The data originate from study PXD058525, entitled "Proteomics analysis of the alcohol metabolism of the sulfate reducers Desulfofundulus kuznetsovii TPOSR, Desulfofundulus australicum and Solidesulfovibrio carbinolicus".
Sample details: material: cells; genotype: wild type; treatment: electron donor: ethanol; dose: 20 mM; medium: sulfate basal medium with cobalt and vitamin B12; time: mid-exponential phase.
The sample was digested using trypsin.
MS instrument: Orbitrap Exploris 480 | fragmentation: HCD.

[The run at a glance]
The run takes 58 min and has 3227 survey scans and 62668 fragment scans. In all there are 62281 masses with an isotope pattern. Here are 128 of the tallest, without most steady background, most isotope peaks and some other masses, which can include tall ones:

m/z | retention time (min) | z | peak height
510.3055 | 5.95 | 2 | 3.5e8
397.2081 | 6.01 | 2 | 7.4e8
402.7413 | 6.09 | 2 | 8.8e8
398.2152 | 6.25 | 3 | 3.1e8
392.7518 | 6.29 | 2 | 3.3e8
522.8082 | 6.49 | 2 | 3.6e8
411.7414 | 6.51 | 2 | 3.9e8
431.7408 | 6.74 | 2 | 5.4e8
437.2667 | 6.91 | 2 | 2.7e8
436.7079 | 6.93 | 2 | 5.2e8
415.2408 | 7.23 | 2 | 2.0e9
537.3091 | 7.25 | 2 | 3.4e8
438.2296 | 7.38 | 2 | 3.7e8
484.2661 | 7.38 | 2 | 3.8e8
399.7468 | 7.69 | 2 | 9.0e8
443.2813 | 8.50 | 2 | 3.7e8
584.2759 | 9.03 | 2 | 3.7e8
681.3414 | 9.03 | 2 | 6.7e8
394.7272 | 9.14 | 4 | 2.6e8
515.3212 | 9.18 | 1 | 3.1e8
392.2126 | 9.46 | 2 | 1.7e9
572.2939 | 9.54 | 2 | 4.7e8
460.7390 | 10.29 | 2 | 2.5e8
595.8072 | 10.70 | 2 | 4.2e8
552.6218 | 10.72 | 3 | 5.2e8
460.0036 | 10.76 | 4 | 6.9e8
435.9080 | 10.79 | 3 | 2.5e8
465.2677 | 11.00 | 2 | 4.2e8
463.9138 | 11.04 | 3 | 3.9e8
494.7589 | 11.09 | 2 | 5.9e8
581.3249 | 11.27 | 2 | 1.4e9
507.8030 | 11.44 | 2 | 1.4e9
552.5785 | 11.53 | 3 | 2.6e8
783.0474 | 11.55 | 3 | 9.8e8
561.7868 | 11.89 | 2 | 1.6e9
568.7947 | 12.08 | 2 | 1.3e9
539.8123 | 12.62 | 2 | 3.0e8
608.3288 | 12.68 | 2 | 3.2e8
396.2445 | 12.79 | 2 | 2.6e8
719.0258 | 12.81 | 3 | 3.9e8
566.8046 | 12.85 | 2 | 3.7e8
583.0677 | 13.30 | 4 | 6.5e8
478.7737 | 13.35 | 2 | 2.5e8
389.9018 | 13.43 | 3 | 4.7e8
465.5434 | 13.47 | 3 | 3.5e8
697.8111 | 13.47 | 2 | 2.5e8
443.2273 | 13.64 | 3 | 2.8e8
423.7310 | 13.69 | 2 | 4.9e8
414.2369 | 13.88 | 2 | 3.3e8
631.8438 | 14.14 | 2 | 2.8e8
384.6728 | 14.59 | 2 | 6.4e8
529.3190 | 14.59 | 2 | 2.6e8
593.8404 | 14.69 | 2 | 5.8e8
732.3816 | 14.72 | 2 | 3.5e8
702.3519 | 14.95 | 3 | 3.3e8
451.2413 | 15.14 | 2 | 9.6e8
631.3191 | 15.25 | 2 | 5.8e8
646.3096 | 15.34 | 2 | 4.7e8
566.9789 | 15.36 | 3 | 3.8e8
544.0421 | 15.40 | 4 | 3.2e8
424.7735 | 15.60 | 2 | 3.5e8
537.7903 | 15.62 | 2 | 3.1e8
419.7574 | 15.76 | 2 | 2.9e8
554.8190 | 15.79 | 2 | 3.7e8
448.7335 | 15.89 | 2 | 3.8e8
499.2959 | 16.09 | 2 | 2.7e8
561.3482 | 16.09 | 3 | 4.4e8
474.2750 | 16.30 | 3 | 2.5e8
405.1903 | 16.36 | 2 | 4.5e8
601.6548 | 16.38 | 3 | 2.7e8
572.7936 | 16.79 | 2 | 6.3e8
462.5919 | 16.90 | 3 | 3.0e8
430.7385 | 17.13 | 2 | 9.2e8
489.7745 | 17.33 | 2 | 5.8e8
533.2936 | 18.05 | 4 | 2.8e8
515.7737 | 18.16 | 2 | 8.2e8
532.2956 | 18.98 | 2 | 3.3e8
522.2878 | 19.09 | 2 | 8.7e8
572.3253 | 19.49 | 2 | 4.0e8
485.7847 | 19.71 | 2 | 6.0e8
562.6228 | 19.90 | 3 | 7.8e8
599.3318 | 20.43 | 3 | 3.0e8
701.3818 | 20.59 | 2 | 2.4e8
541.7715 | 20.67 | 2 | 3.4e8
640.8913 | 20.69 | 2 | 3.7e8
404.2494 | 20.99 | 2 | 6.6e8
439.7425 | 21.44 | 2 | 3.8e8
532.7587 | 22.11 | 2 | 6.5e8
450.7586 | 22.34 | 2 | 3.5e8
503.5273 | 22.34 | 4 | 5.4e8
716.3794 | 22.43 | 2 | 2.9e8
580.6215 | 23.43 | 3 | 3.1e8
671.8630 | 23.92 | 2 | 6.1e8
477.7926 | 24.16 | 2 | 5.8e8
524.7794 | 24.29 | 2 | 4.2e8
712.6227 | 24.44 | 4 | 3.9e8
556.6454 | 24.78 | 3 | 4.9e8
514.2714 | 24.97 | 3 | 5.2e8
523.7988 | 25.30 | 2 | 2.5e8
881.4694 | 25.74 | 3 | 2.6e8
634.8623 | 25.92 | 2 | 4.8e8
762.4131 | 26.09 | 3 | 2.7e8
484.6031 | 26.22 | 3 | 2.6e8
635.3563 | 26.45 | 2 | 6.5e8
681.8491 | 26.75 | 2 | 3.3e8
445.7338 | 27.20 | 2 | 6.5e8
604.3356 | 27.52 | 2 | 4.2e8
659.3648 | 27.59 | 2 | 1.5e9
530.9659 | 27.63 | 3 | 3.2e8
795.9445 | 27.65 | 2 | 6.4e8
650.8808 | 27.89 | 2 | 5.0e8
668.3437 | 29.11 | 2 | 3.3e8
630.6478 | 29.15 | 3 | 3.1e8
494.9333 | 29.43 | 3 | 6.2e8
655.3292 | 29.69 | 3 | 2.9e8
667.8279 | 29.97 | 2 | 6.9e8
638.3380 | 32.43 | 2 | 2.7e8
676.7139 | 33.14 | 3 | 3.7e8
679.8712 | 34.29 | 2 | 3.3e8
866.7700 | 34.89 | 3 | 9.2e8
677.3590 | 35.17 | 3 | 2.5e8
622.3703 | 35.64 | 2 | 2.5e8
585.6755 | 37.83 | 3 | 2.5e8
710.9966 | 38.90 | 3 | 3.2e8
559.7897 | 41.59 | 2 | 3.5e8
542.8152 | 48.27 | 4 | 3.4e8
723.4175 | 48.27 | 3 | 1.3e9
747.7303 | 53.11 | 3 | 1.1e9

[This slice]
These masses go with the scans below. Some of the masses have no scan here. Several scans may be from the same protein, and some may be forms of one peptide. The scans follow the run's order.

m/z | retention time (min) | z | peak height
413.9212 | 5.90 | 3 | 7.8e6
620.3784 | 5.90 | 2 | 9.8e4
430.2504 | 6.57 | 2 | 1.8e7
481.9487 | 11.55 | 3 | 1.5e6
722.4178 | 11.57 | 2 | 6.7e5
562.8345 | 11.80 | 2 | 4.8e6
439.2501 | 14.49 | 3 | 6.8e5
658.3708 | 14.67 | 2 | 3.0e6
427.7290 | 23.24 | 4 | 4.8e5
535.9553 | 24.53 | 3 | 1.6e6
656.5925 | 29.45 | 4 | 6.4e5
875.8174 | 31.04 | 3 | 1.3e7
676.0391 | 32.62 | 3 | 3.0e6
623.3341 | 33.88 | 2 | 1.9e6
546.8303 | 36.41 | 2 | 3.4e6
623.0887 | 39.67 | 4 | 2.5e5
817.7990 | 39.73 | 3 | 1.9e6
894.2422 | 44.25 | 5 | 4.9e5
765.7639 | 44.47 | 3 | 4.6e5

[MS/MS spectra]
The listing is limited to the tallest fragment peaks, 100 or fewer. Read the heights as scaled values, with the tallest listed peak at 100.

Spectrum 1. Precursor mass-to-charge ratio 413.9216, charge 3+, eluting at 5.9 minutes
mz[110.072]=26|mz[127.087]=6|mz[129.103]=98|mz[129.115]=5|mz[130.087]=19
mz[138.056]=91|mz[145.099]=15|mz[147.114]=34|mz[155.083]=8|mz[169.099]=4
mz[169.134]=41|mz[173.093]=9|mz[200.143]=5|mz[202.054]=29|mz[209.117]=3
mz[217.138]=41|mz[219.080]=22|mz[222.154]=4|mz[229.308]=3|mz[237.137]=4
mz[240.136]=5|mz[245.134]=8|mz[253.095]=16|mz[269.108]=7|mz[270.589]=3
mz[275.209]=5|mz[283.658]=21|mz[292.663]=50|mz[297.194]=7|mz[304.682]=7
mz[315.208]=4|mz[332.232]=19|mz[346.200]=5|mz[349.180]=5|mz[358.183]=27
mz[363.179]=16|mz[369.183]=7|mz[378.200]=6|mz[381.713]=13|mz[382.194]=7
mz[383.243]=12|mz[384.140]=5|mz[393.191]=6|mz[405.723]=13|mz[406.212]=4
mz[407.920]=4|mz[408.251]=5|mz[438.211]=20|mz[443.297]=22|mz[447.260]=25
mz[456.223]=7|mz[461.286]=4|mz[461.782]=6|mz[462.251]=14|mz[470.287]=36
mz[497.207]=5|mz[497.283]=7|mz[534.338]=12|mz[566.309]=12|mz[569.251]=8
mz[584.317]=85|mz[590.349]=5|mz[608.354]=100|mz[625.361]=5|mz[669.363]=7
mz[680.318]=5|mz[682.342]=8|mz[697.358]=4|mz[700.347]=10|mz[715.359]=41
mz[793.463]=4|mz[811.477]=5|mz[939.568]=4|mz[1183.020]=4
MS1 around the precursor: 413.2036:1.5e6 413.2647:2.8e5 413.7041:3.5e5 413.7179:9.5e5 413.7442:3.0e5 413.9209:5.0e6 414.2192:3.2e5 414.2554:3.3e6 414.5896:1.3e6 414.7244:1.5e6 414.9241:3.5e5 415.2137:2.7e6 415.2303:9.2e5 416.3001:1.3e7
Peak assignments: y1 +K (147.11), y2 +K (275.21), y4 +PA (443.30), y4 2+ (222.15), y9 (939.57), y9 2+ (470.29), y10 2+ +K (534.34), b2 +TA (173.09), b7 (669.36), y1-H2O (129.10), y1-NH3 (130.09), y9-H2O 2+ (461.29), y9-NH3 2+ (461.78), b2-H2O (155.08), a2 (145.10), parent-H2O 3+ (407.92), parent-NH3 3+ (408.25)
Best match: TAKPAAEKPAKK
Confidence: good, 85%

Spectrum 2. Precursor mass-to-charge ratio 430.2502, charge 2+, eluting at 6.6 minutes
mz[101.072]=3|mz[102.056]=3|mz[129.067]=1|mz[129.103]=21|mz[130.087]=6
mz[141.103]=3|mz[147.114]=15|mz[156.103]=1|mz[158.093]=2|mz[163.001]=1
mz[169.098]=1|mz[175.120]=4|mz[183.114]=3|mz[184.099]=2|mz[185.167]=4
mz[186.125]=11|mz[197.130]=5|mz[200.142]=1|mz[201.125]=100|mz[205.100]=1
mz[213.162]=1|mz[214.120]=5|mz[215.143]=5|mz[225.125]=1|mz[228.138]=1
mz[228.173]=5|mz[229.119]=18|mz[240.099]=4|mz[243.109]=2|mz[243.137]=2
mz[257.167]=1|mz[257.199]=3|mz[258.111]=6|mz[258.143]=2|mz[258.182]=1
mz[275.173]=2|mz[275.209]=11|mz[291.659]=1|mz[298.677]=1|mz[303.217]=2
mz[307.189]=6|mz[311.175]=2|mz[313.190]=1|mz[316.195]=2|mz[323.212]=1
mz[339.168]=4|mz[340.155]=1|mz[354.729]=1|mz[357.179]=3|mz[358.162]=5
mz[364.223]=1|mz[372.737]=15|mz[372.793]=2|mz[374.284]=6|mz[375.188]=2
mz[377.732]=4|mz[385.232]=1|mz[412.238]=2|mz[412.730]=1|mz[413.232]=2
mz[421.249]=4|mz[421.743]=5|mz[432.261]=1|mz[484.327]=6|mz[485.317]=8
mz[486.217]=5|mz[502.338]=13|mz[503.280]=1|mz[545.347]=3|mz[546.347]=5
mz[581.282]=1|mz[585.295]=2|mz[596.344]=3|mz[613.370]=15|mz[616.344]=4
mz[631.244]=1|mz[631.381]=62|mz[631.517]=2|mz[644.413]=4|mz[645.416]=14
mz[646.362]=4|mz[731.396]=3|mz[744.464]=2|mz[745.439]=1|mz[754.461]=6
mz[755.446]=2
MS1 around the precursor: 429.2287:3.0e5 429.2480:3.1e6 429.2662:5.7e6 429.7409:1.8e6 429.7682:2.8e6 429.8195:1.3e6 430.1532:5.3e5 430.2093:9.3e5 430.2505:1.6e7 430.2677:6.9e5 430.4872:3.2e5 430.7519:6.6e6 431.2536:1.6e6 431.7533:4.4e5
Peak assignments: y1 +K (147.11), y2 +K (275.21), y4 +QV (502.34), y5 +E (631.38), y5 2+ (316.20), y6 +L (744.46), y6 2+ (372.74), b2 +DL (229.12), b3 +E (358.16), b4 +Q (486.22), b5 +V (585.30), y1-H2O (129.10), y1-NH3 (130.09), y2-H2O (257.20), y2-NH3 (258.18), y4-H2O (484.33), y5-H2O (613.37), y5-H2O 2+ (307.19), y6-NH3 2+ (364.22), b3-H2O (340.16), a2 (201.13), parent-H2O 2+ (421.25), int(LE-H2O) (225.13), int(VK) (228.17), int(EQ-H2O) (240.10), int(LE) (243.14), int(EQ) (258.11), int(EQV-H2O) (339.17), int(EQV) (357.18), immonium Q (101.07), immonium E (102.06)
Best match: DLEQVKK
Confidence: firm, 99%

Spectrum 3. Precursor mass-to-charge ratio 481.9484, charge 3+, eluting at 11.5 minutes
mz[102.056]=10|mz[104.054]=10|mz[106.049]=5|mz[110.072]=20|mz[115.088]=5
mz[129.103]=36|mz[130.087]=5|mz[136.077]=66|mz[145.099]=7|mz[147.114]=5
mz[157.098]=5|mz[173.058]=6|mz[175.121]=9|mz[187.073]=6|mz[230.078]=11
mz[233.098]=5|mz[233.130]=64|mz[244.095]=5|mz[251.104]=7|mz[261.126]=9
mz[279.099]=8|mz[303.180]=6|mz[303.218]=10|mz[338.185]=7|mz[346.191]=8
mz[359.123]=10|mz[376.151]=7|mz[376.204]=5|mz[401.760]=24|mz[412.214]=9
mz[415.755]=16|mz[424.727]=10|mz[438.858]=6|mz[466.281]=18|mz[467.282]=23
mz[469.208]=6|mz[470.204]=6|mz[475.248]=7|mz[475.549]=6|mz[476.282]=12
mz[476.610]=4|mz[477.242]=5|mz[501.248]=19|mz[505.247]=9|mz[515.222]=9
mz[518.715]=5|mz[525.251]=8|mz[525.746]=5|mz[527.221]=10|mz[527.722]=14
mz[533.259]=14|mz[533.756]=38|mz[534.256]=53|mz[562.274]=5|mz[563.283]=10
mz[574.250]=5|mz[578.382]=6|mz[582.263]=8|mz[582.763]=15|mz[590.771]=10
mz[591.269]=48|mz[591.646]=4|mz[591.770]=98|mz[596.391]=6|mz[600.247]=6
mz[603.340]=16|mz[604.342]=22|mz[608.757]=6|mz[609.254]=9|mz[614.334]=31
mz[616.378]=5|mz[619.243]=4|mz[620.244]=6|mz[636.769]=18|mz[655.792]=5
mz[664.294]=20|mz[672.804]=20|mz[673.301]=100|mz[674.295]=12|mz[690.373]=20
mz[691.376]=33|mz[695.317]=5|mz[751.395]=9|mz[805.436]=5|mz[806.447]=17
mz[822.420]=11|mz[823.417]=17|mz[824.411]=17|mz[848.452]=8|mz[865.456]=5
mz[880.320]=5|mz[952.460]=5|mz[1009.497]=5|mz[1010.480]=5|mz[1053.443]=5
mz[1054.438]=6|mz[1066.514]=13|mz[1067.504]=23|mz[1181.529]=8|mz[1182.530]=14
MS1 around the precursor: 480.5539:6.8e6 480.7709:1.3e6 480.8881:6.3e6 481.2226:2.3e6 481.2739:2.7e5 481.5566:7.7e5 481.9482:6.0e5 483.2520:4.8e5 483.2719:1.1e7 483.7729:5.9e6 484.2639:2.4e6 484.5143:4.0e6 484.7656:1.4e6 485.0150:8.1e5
Peak assignments: y1 +R (175.12), y2 +Y (338.19), y3 +Y (501.25), y4 +L (614.33), y5 +H (751.40), y5 2+ (376.20), y6 +P (848.45), y6 2+ (424.73), y7 2+ +T (475.25), b5 (596.39), b7 2+ +PH (415.76), b5-H2O (578.38), parent-NH3 3+ (476.28), immonium H (110.07), immonium Y (136.08)
Best match: KRPLTPHLYYR
Confidence: firm, 99%

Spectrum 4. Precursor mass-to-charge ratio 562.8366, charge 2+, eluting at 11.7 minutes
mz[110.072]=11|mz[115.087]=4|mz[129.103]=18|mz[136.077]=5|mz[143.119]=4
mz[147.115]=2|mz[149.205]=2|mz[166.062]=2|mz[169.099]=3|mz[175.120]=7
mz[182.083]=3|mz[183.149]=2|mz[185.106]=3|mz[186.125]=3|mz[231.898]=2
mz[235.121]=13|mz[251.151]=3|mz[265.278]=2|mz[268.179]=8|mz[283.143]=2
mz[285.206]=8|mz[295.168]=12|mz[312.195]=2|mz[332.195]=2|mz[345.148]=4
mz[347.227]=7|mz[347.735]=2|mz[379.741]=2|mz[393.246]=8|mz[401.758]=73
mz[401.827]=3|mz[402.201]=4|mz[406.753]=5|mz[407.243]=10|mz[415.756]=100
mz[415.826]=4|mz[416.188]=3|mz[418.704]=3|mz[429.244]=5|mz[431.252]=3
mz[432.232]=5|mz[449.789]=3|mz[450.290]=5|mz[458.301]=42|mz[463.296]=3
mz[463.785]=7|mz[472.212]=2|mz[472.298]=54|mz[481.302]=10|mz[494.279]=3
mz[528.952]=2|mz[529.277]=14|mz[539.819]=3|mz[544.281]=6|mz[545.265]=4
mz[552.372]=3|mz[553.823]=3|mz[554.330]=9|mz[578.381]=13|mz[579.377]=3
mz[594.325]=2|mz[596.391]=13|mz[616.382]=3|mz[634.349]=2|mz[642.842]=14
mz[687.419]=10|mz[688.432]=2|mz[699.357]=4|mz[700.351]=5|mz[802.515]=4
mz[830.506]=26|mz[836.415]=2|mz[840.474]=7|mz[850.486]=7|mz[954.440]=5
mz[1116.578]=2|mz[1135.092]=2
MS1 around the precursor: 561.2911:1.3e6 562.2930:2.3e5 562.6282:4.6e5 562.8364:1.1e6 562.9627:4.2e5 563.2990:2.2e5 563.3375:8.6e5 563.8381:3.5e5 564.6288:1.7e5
Compared with scan 3, the neutral mass is about 319.16 Da lighter. The peaks in common include scan 3's b5 and b7 2+. Shifted by that mass: scan 3's y3 to 182.08 (y1 here), y4 to 295.17 (y2 here), y5 to 432.23 (y3 here), y6 to 529.28 (y4 here).
Peak assignments: y1 +Y (182.08), y2 +L (295.17), y3 +H (432.23), y4 +P (529.28), y7 +PLT (840.47), b2 +KR (285.21), b5 +PLT (596.39), b6 2+ +P (347.23), b7 +H (830.51), b7 2+ (415.76), b8 2+ +L (472.30), b2-NH3 (268.18), b5-H2O (578.38), b5-NH3 (579.38), b7-H2O 2+ (406.75), b7-NH3 2+ (407.24), b8-H2O 2+ (463.30), b8-NH3 2+ (463.79), a7 (802.52), parent-H2O 2+ (553.82), parent-NH3 2+ (554.33), int(PH) (235.12), int(HL) (251.15), int(PLT) (312.20), immonium H (110.07), immonium Y (136.08)
Best match: KRPLTPHLY
Confidence: firm, 98%

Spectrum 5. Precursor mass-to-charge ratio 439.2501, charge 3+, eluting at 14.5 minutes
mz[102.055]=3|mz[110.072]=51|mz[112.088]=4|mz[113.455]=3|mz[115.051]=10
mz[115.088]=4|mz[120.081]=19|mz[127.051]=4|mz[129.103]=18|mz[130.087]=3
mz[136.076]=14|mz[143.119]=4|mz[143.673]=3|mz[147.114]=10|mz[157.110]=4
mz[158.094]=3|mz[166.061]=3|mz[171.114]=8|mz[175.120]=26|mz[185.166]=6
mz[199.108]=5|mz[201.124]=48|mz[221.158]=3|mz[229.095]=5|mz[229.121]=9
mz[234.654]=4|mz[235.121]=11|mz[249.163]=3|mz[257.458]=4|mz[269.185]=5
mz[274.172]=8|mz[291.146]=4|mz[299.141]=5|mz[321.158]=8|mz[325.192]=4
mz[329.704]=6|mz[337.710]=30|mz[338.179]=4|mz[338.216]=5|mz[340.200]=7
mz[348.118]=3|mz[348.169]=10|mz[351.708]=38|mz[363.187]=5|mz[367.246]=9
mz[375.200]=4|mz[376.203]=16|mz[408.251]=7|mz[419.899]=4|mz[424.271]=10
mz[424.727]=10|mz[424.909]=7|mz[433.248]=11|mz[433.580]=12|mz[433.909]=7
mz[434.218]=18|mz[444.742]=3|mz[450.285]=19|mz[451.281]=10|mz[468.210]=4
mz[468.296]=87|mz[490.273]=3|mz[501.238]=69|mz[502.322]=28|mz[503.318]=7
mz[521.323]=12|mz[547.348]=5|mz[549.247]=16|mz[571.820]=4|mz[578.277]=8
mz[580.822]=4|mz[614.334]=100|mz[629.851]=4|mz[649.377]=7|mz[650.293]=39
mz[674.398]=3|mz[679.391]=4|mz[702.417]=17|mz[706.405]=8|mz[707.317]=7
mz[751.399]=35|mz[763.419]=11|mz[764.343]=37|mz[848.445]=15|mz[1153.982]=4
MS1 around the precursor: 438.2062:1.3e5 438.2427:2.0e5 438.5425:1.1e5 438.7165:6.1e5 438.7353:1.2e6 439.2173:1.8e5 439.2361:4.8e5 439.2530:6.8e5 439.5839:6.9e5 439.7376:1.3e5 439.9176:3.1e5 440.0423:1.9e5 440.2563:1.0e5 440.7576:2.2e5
Compared with scan 3, this peptide measures about 128.09 Da lighter. Recurring here: scan 3's y1, y2, y4, y5, y5 2+, y6 and y6 2+. Moved by the same mass, divided by the ion's charge: scan 3's b5 to 468.30 (b4 here), b7 2+ to 351.71 (b6 2+ here).
Peak assignments: y1 +R (175.12), y2 +Y (338.18), y4 +LY (614.33), y5 +H (751.40), y5 2+ (376.20), y6 +P (848.45), y6 2+ (424.73), b3 +RPL (367.25), b4 +T (468.30), b4 2+ (234.65), b6 +PH (702.42), b6 2+ (351.71), b7 2+ +L (408.25), y1-H2O (157.11), y1-NH3 (158.09), y2-NH3 (321.16), b4-H2O (450.29), b5-H2O 2+ (274.17), parent-H2O 3+ (433.25), parent-NH3 3+ (433.58), int(TP-CO) (171.11), int(TP) (199.11), int(PH) (235.12), immonium H (110.07), immonium R-NH3 (112.09), immonium Y (136.08)
Best match: RPLTPHLYYR
Confidence: firm, 99%

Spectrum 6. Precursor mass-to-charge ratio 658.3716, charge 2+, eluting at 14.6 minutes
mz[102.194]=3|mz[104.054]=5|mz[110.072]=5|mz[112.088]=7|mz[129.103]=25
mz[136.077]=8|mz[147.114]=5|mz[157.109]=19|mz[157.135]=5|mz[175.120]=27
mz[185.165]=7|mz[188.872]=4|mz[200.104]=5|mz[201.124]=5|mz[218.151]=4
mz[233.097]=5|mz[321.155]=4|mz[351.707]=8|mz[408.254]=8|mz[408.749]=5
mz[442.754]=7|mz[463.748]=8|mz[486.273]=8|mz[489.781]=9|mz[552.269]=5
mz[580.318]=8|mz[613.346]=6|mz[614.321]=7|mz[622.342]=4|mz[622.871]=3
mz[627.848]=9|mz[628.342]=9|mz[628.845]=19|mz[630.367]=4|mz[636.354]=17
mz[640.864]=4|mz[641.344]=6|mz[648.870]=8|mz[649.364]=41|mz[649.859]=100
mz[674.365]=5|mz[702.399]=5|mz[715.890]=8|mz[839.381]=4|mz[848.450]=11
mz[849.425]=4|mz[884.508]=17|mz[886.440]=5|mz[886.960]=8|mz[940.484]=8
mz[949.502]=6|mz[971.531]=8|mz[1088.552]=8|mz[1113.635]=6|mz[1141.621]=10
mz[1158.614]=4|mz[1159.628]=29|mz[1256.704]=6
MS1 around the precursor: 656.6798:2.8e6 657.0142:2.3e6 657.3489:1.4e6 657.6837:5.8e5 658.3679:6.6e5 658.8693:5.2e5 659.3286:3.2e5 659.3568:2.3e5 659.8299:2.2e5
Same neutral mass as scan 5, in a different charge state and at about the same time. The peaks in common include scan 5's b6 2+, b7 2+, y1 and y6.
Peak assignments: y1 +R (175.12), y6 (848.45), y7 +T (949.50), y9 +PL (1159.63), y9 2+ (580.32), b6 (702.40), b6 2+ (351.71), b7 2+ +L (408.25), b8 2+ +Y (489.78), b9 +Y (1141.62), y1-H2O (157.11), y2-NH3 (321.16), parent-H2O 2+ (649.36), parent-NH3 2+ (649.86), immonium H (110.07), immonium R-NH3 (112.09), immonium Y (136.08)
Best match: RPLTPHLYYR
Confidence: firm, 99%

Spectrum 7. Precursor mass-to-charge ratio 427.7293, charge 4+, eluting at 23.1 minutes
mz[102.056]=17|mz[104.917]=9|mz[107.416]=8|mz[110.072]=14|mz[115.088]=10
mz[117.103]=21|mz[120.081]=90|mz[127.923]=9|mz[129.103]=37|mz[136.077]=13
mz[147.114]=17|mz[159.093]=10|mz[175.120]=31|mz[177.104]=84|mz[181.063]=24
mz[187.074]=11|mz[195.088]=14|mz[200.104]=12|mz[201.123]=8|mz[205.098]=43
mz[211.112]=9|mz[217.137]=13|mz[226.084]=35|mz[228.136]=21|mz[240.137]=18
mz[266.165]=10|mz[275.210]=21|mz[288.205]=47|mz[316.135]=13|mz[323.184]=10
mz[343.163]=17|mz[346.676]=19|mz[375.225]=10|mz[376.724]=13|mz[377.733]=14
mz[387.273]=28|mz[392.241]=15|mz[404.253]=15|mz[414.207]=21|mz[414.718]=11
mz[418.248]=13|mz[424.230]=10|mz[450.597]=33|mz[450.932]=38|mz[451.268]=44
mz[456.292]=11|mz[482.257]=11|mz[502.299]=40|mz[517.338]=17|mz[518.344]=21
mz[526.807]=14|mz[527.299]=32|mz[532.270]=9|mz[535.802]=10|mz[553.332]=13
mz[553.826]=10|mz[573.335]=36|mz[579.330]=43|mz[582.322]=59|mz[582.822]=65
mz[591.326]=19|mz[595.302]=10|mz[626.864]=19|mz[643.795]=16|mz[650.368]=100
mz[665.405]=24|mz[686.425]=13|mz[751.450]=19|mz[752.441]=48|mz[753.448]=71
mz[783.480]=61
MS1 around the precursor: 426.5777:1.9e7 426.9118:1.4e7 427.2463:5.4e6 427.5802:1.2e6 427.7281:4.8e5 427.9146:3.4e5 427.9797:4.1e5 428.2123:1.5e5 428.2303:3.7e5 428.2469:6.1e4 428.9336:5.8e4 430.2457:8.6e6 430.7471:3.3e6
Peak assignments: y1 +R (175.12), y2 +I (288.21), y3 +V (387.27), y4 +D (502.30), y5 +A (573.34), y6 +L (686.43), y7 +P (783.48), y7 2+ (392.24), y8 2+ +K (456.29), y10 2+ +GH (553.33), y11 2+ +F (626.86), y11 3+ (418.25), y12 3+ +P (450.60), b2-H2O (226.08), a1 (102.06), int(GHK) (323.18), immonium H (110.07), immonium F (120.08), y12 3+ isotope (450.93), y12 3+ 2nd isotope (451.27)
Best match: ENDPFGHKPLADVIR
Confidence: firm, 99%

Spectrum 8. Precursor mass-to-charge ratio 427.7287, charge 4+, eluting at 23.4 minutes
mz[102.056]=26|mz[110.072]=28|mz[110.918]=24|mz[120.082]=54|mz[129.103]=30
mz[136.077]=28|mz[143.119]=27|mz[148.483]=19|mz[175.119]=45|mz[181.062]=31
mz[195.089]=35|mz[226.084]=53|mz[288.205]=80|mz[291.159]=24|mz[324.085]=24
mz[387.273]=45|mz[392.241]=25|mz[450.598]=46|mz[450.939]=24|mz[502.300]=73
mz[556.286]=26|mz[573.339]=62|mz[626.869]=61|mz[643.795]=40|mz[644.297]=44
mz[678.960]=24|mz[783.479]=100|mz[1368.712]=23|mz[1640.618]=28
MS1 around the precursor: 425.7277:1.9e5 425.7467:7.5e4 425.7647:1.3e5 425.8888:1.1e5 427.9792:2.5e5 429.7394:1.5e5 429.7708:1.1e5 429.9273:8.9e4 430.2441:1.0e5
Same precursor as scan 7 and at about the same time. Recurring here: that scan's y2, y3, y4, y5, y7, y7 2+, y11 2+ and y12 3+.
Peak assignments: y1 +R (175.12), y2 +I (288.21), y3 +V (387.27), y4 +D (502.30), y5 +A (573.34), y7 +PL (783.48), y7 2+ (392.24), y11 2+ (626.87), y12 3+ +P (450.60), b2-H2O (226.08), a1 (102.06), int(GH) (195.09), immonium H (110.07), immonium F (120.08)
Best match: ENDPFGHKPLADVIR
Confidence: firm, 99%

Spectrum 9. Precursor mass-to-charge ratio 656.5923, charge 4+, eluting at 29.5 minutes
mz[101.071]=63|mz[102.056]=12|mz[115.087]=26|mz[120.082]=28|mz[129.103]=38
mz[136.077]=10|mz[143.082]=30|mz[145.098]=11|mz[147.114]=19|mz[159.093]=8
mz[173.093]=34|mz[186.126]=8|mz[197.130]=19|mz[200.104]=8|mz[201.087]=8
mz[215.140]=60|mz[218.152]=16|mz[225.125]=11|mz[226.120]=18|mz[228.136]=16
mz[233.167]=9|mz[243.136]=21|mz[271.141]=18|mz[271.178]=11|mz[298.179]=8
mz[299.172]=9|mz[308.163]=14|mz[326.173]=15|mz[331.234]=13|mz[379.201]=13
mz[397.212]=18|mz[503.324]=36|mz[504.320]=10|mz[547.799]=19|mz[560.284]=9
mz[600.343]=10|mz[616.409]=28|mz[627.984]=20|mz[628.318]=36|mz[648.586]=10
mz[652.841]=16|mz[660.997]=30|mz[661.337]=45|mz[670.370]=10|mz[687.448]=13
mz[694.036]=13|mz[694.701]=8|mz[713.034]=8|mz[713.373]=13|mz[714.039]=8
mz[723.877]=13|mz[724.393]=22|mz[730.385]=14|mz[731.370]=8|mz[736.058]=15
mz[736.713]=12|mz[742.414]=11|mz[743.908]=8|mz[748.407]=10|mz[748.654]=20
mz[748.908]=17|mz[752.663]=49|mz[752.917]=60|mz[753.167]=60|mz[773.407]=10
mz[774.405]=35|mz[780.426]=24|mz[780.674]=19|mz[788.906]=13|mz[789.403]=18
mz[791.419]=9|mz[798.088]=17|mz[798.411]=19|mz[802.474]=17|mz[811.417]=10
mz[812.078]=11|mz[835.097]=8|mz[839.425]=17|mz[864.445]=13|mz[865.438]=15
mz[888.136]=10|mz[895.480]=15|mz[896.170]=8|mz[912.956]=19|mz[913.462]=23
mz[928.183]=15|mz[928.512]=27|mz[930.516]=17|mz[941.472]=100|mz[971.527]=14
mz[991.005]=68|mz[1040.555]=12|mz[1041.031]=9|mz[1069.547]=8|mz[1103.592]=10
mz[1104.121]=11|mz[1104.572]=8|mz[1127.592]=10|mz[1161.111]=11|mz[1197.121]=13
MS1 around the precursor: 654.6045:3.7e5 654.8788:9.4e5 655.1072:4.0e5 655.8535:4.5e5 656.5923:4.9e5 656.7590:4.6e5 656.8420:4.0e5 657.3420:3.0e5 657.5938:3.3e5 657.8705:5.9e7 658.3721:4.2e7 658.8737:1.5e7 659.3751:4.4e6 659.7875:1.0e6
Peak assignments: y1 +K (147.11), y9 2+ (547.80), y13 2+ (788.91), y14 2+ +T (839.43), y15 2+ +F (912.96), y16 2+ +G (941.47), y16 3+ (627.98), y17 2+ +V (991.01), y17 3+ (661.00), y18 2+ +V (1040.56), y18 3+ (694.04), y19 3+ +G (713.03), y20 2+ +A (1104.57), y20 3+ (736.71), b2 +EL (243.14), y1-H2O (129.10), b2-H2O (225.13), b3-H2O (326.17), b4-H2O (397.21), b9-H2O (780.43), a1 (102.06), a2 (215.14), int(AAG) (200.10), int(AGV) (228.14), int(AAGV) (299.17), immonium Q (101.07), immonium F (120.08), immonium W (159.09), y16 3+ isotope (628.32), y17 3+ isotope (661.34), y19 3+ isotope (713.37), y13 2+ isotope (789.40), y15 2+ isotope (913.46)
Best match: ELTAAGVVGFTMHVDSHQVRPGWK picked at isotope +1
Confidence: good, 90%

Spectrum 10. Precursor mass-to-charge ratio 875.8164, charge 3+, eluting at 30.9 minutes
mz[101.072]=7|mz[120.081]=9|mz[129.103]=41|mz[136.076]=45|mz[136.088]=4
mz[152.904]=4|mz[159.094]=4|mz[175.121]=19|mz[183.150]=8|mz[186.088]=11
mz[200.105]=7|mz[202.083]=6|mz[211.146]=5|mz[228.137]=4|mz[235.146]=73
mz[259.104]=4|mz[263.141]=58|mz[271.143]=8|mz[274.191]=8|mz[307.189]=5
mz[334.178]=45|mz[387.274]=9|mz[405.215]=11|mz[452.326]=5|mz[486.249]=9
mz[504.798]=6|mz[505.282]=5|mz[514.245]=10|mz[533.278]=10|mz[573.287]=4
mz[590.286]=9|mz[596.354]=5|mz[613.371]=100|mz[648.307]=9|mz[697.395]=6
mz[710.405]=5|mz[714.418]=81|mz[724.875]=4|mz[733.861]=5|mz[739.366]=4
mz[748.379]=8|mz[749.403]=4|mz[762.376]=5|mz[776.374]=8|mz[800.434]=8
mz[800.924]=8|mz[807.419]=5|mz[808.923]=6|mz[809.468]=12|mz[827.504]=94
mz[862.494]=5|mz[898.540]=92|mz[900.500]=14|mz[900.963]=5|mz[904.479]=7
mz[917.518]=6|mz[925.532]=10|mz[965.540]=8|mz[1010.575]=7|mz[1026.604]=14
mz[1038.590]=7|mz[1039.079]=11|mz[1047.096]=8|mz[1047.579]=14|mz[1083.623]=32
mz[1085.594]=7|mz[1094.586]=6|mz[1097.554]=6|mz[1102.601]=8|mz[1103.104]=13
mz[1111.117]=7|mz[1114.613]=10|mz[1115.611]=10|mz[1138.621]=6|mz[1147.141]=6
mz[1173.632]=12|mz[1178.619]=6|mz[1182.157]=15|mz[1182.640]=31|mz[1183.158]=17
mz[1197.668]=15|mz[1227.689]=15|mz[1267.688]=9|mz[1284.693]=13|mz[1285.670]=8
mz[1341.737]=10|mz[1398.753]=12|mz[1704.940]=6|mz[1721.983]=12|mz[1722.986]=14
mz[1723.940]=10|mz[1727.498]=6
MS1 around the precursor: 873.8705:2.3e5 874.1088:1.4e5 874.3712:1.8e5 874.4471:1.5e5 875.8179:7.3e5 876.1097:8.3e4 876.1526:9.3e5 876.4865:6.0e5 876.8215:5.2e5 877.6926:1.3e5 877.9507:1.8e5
Peak assignments: y1 +R (175.12), y2 +V (274.19), y3 +L (387.27), y5 +PE (613.37), y5 2+ (307.19), y6 +T (714.42), y7 +L (827.50), y8 +A (898.54), y9 +Q (1026.60), y10 +G (1083.62), y11 +N (1197.67), y12 +S (1284.69), y13 +N (1398.75), y16 +PII (1721.98), y17 2+ +K (925.53), y19 2+ +GW (1047.10), y20 2+ +Q (1111.12), y22 2+ +AA (1182.16), b2 +YV (263.14), b3 +A (334.18), b4 +A (405.22), b5 +Q (533.28), b7 +GW (776.37), b8 +K (904.48), b10 +PI (1114.61), b11 +I (1227.69), b12 +N (1341.74), b15 2+ +SNG (800.43), y5-NH3 (596.35), y6-NH3 (697.40), y9-H2O 2+ (504.80), y12-NH3 (1267.69), y16-NH3 (1704.94), y20-NH3 2+ (1102.60), y22-NH3 2+ (1173.63), a2 (235.15), a5 (505.28), a7 (748.38), int(PI-CO) (183.15), int(QG) (186.09), int(AQ) (200.11), int(NS) (202.08), int(PI) (211.15), int(IN) (228.14), int(SNG) (259.10), int(AAQ) (271.14), int(KPII) (452.33), immonium Q (101.07), immonium Y (136.08), immonium W (159.09), y20-NH3 2+ isotope (1103.10), b10 isotope (1115.61), y16 isotope (1722.99)
Best match: YVAAQGWKPIINSNGQALTPELVR
Confidence: firm, 99%

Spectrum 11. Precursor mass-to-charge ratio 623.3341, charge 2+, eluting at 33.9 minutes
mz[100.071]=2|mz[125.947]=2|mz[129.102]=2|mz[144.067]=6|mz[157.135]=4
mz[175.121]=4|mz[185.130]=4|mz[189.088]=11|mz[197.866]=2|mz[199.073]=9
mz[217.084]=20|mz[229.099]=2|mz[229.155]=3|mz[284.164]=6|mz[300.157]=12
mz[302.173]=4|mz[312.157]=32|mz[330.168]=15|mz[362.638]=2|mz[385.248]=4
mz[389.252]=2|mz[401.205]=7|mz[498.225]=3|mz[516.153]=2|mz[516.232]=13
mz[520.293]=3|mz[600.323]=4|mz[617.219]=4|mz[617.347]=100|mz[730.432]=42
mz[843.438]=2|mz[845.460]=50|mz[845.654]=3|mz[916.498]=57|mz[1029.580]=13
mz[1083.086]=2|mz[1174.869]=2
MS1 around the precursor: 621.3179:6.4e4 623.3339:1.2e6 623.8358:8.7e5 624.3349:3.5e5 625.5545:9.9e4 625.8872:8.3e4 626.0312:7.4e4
Peak assignments: y1 +R (175.12), y3 +LT (389.25), y4 +M (520.29), y5 +P (617.35), y6 +I (730.43), y7 +D (845.46), y8 +A (916.50), y9 +L (1029.58), b2 +DT (217.08), b3 +L (330.17), b4 +A (401.21), b5 +D (516.23), y5-NH3 (600.32), b2-H2O (199.07), b3-H2O (312.16), b5-H2O (498.23), a2 (189.09), a3 (302.17), int(LA-CO) (157.14), int(LA) (185.13), int(LAD) (300.16)
Best match: DTLADIPMLTR
Confidence: firm, 99%

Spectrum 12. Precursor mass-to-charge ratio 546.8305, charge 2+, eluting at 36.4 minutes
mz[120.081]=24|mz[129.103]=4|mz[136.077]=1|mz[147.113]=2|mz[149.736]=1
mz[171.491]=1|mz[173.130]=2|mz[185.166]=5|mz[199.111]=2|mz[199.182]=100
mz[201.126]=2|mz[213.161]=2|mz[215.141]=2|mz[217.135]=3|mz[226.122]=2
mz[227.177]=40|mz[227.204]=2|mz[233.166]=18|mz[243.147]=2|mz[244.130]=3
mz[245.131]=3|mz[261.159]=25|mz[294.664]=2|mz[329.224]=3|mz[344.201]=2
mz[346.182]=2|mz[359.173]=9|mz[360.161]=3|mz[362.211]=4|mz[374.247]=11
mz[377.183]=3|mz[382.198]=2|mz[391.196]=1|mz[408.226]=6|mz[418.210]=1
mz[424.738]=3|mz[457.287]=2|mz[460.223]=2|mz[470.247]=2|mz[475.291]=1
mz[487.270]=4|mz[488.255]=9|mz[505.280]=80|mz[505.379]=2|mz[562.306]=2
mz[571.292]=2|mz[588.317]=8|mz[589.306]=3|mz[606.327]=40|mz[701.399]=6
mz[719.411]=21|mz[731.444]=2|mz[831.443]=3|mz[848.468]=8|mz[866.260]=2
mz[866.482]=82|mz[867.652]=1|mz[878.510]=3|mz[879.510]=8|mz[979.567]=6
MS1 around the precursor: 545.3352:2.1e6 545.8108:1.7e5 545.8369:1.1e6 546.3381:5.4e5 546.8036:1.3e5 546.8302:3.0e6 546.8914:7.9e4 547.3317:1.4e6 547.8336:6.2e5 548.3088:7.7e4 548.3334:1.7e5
Peak assignments: y1 +K (147.11), y2 +N (261.16), y3 +F (408.23), y4 +P (505.28), y5 +T (606.33), y6 +L (719.41), y7 +F (866.48), y8 +I (979.57), b2 +LI (227.18), b3 +F (374.25), y1-H2O (129.10), y2-H2O (243.15), y2-NH3 (244.13), y3-NH3 (391.20), y4-H2O (487.27), y4-NH3 (488.26), y5-H2O (588.32), y5-NH3 (589.31), y5-H2O 2+ (294.66), y6-H2O (701.40), y7-H2O (848.47), y7-H2O 2+ (424.74), a2 (199.18), int(LT) (215.14), int(PF-CO) (217.14), int(PF) (245.13), int(FLT-H2O) (344.20), int(PFN) (359.17), int(FLT) (362.21), int(TPFN) (460.22), int(IFLT) (475.29), immonium F (120.08)
Best match: LIFLTPFNK
Confidence: firm, 99%

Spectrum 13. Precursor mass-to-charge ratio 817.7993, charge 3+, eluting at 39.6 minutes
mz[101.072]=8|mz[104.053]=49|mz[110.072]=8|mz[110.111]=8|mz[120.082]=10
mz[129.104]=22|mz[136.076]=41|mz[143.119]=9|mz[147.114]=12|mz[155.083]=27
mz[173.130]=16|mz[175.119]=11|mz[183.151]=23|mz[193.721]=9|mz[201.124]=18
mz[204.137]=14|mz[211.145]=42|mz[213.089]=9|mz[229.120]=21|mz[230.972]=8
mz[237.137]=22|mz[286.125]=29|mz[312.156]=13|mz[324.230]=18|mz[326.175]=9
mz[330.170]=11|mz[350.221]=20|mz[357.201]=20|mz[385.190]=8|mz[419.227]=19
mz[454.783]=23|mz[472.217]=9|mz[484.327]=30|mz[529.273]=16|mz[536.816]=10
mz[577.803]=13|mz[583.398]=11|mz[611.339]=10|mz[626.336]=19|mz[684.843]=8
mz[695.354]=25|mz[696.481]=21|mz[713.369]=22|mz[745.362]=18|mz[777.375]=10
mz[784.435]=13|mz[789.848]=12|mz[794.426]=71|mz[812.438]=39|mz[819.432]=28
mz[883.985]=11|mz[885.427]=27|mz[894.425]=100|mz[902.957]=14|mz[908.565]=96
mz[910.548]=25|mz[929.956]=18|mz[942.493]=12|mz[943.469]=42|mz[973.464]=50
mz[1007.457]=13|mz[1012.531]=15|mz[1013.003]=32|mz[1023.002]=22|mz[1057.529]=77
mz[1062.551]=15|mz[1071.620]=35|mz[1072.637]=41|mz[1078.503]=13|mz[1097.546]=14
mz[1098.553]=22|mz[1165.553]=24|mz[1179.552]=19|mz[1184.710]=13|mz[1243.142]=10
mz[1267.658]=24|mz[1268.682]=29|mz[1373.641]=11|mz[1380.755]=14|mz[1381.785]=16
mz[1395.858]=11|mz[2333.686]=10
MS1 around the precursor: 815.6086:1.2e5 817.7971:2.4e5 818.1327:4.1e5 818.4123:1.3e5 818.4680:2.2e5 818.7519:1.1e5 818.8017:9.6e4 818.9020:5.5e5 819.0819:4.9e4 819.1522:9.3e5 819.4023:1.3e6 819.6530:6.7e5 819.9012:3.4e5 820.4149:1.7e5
Peak assignments: y1 +R (175.12), y4 +PLV (484.33), y5 +V (583.40), y6 +I (696.48), y8 +PD (908.57), y8 2+ (454.78), y9 +Y (1071.62), y10 +I (1184.71), b11 (1057.53), b11 2+ (529.27), b12 2+ +P (577.80), b13 +L (1267.66), b14 +I (1380.76), b16-NH3 2+ (812.44), int(PLI) (324.23), int(PDI) (326.18), immonium Y (136.08)
Best match: RTDGISIAGGEPLIYPDIVPLVR
Confidence: good, 90%

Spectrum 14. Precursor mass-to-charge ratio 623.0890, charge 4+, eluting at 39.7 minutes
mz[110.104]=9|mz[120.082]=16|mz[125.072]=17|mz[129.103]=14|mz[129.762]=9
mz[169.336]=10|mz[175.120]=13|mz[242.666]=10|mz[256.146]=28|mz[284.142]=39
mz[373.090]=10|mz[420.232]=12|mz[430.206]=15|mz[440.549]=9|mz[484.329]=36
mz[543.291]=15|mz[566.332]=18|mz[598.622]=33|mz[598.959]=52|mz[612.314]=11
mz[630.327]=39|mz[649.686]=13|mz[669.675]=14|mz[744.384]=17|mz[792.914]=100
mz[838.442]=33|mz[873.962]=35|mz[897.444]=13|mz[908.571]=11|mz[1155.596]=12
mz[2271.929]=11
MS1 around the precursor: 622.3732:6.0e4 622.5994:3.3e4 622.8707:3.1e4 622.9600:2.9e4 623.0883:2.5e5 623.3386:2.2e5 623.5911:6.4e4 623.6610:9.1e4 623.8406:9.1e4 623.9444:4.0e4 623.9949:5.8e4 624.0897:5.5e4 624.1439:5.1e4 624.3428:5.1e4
Peak assignments: y1 +R (175.12), y4 +PLV (484.33), y4 2+ (242.67), y8 (908.57), y15 2+ (838.44), y16 2+ +A (873.96), b4 (430.21), b5 +I (543.29), b6 +S (630.33), b17 2+ (897.44), b6-H2O (612.31)
Best match: RTDGISIAGGEPLIYPDIVPLVR with a potassium ion in place of a proton (+37.956 Da) (unlocalised)
Confidence: tentative, 40%

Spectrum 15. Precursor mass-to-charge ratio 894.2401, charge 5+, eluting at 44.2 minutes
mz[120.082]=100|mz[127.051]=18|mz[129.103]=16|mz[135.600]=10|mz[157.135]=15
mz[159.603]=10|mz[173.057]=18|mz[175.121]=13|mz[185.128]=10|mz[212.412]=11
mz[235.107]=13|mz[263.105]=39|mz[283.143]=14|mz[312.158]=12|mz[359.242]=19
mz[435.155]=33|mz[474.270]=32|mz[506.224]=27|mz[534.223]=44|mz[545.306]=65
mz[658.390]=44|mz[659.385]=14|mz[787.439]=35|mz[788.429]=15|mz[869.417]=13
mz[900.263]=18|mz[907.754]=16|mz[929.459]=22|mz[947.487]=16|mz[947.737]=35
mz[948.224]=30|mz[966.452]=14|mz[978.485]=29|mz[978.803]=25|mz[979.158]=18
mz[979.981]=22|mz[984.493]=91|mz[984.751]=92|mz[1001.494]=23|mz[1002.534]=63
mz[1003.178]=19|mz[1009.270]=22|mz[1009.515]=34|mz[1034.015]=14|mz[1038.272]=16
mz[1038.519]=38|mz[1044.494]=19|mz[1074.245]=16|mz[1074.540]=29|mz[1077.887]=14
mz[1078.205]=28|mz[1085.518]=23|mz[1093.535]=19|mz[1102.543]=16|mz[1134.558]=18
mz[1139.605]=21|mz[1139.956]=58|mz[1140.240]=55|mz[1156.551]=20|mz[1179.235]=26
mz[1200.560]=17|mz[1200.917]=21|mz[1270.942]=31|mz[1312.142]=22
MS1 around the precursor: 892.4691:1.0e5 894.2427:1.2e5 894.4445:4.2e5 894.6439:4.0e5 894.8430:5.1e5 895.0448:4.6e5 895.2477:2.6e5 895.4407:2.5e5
Peak assignments: y1 +R (175.12), y3 +AI (359.24), y4 +D (474.27), y5 +A (545.31), y6 +I (658.39), y7 +E (787.44), y9 +SQ (1002.53), y22 2+ (1312.14), b2 +GD (173.06), b4 +FD (435.16), b5 +V (534.22), int(PVD) (312.16), immonium F (120.08)
Best match: GDFDVFANGKPVDVGNLVYQLDHQENHEDLVSQEIADAIR
Confidence: good, 90%

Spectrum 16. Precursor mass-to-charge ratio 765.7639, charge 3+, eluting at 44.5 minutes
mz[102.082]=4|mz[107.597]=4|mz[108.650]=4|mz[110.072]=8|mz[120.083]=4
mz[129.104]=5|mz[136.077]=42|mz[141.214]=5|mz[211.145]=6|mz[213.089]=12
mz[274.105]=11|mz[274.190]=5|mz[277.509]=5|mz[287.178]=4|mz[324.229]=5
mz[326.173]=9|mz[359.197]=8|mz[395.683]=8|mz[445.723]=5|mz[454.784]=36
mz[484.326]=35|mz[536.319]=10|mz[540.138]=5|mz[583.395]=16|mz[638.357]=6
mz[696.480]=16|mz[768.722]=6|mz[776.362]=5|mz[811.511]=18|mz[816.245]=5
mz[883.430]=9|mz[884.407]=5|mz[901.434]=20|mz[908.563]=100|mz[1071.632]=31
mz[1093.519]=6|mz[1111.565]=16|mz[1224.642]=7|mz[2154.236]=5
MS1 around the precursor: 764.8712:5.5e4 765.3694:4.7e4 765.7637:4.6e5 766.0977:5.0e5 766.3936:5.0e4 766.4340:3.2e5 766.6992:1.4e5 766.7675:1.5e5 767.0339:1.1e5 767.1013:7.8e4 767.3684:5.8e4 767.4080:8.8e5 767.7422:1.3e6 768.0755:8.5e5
Compared with scan 13, this peptide measures about 156.11 Da lighter. Recurring here: scan 13's y4, y5, y6, y8, y8 2+ and y9. Moved by the same mass: that scan's b11 to 901.43 (b10 here), b13 to 1111.57 (b12 here), b14 to 1224.64 (b13 here).
Peak assignments: y2 +VR (274.19), y4 +PL (484.33), y5 +V (583.40), y6 +I (696.48), y7 +D (811.51), y8 +P (908.56), y8 2+ (454.78), y9 +Y (1071.63), y9 2+ (536.32), b3 +TDG (274.11), b10 (901.43), b12 +PL (1111.57), b13 +I (1224.64), b10-H2O (883.43), int(PL) (211.15), int(PD) (213.09), int(PLI) (324.23), int(PDI) (326.17), immonium Y (136.08)
Best match: TDGISIAGGEPLIYPDIVPLVR
Confidence: good, 90%

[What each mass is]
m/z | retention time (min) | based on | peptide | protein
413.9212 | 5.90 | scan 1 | TAKPAAEKPAKK | Radical SAM protein (A0A4P6HPF7)
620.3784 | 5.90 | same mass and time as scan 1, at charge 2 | TAKPAAEKPAKK | Radical SAM protein (A0A4P6HPF7)
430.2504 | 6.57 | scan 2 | DLEQVKK | Radical SAM protein (A0A4P6HPF7)
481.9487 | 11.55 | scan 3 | KRPLTPHLYYR | Radical SAM protein (A0A4P6HPF7)
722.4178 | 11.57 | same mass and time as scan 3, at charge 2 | KRPLTPHLYYR | Radical SAM protein (A0A4P6HPF7)
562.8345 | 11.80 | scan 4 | KRPLTPHLY | Radical SAM protein (A0A4P6HPF7)
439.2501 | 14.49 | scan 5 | RPLTPHLYYR | Radical SAM protein (A0A4P6HPF7)
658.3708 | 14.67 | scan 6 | RPLTPHLYYR | Radical SAM protein (A0A4P6HPF7)
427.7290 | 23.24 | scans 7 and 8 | ENDPFGHKPLADVIR | Radical SAM protein (A0A4P6HPF7)
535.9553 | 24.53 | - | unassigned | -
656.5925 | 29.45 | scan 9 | ELTAAGVVGFTMHVDSHQVRPGWK picked at isotope +1 | Radical SAM protein (A0A4P6HPF7)
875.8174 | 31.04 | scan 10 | YVAAQGWKPIINSNGQALTPELVR | Radical SAM protein (A0A4P6HPF7)
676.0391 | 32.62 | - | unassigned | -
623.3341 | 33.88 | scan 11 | DTLADIPMLTR | Radical SAM protein (A0A4P6HPF7)
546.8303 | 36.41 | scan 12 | LIFLTPFNK | Radical SAM protein (A0A4P6HPF7)
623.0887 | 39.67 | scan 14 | RTDGISIAGGEPLIYPDIVPLVR with a potassium ion in place of a proton (+37.956 Da); the site is not settled (only a guess) | Radical SAM protein (A0A4P6HPF7), if the peptide is right
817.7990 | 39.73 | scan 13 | RTDGISIAGGEPLIYPDIVPLVR | Radical SAM protein (A0A4P6HPF7)
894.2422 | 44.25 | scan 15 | GDFDVFANGKPVDVGNLVYQLDHQENHEDLVSQEIADAIR | Radical SAM protein (A0A4P6HPF7)
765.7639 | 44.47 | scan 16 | TDGISIAGGEPLIYPDIVPLVR | Radical SAM protein (A0A4P6HPF7)

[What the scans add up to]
- Scans 1, 2, 3, 4, 5, 6, 7, 8, 9, 10, 11, 12, 13, 15 and 16: 13 peptides of Radical SAM protein (C3Y92_18835, A0A4P6HPF7, Solidesulfovibrio carbinolicus). These scans cover residues 3-13, 42-63, 66-136, 173-183, 207-246, 319-327 and 590-601 of its 613 residues. Scan 14 may belong here too.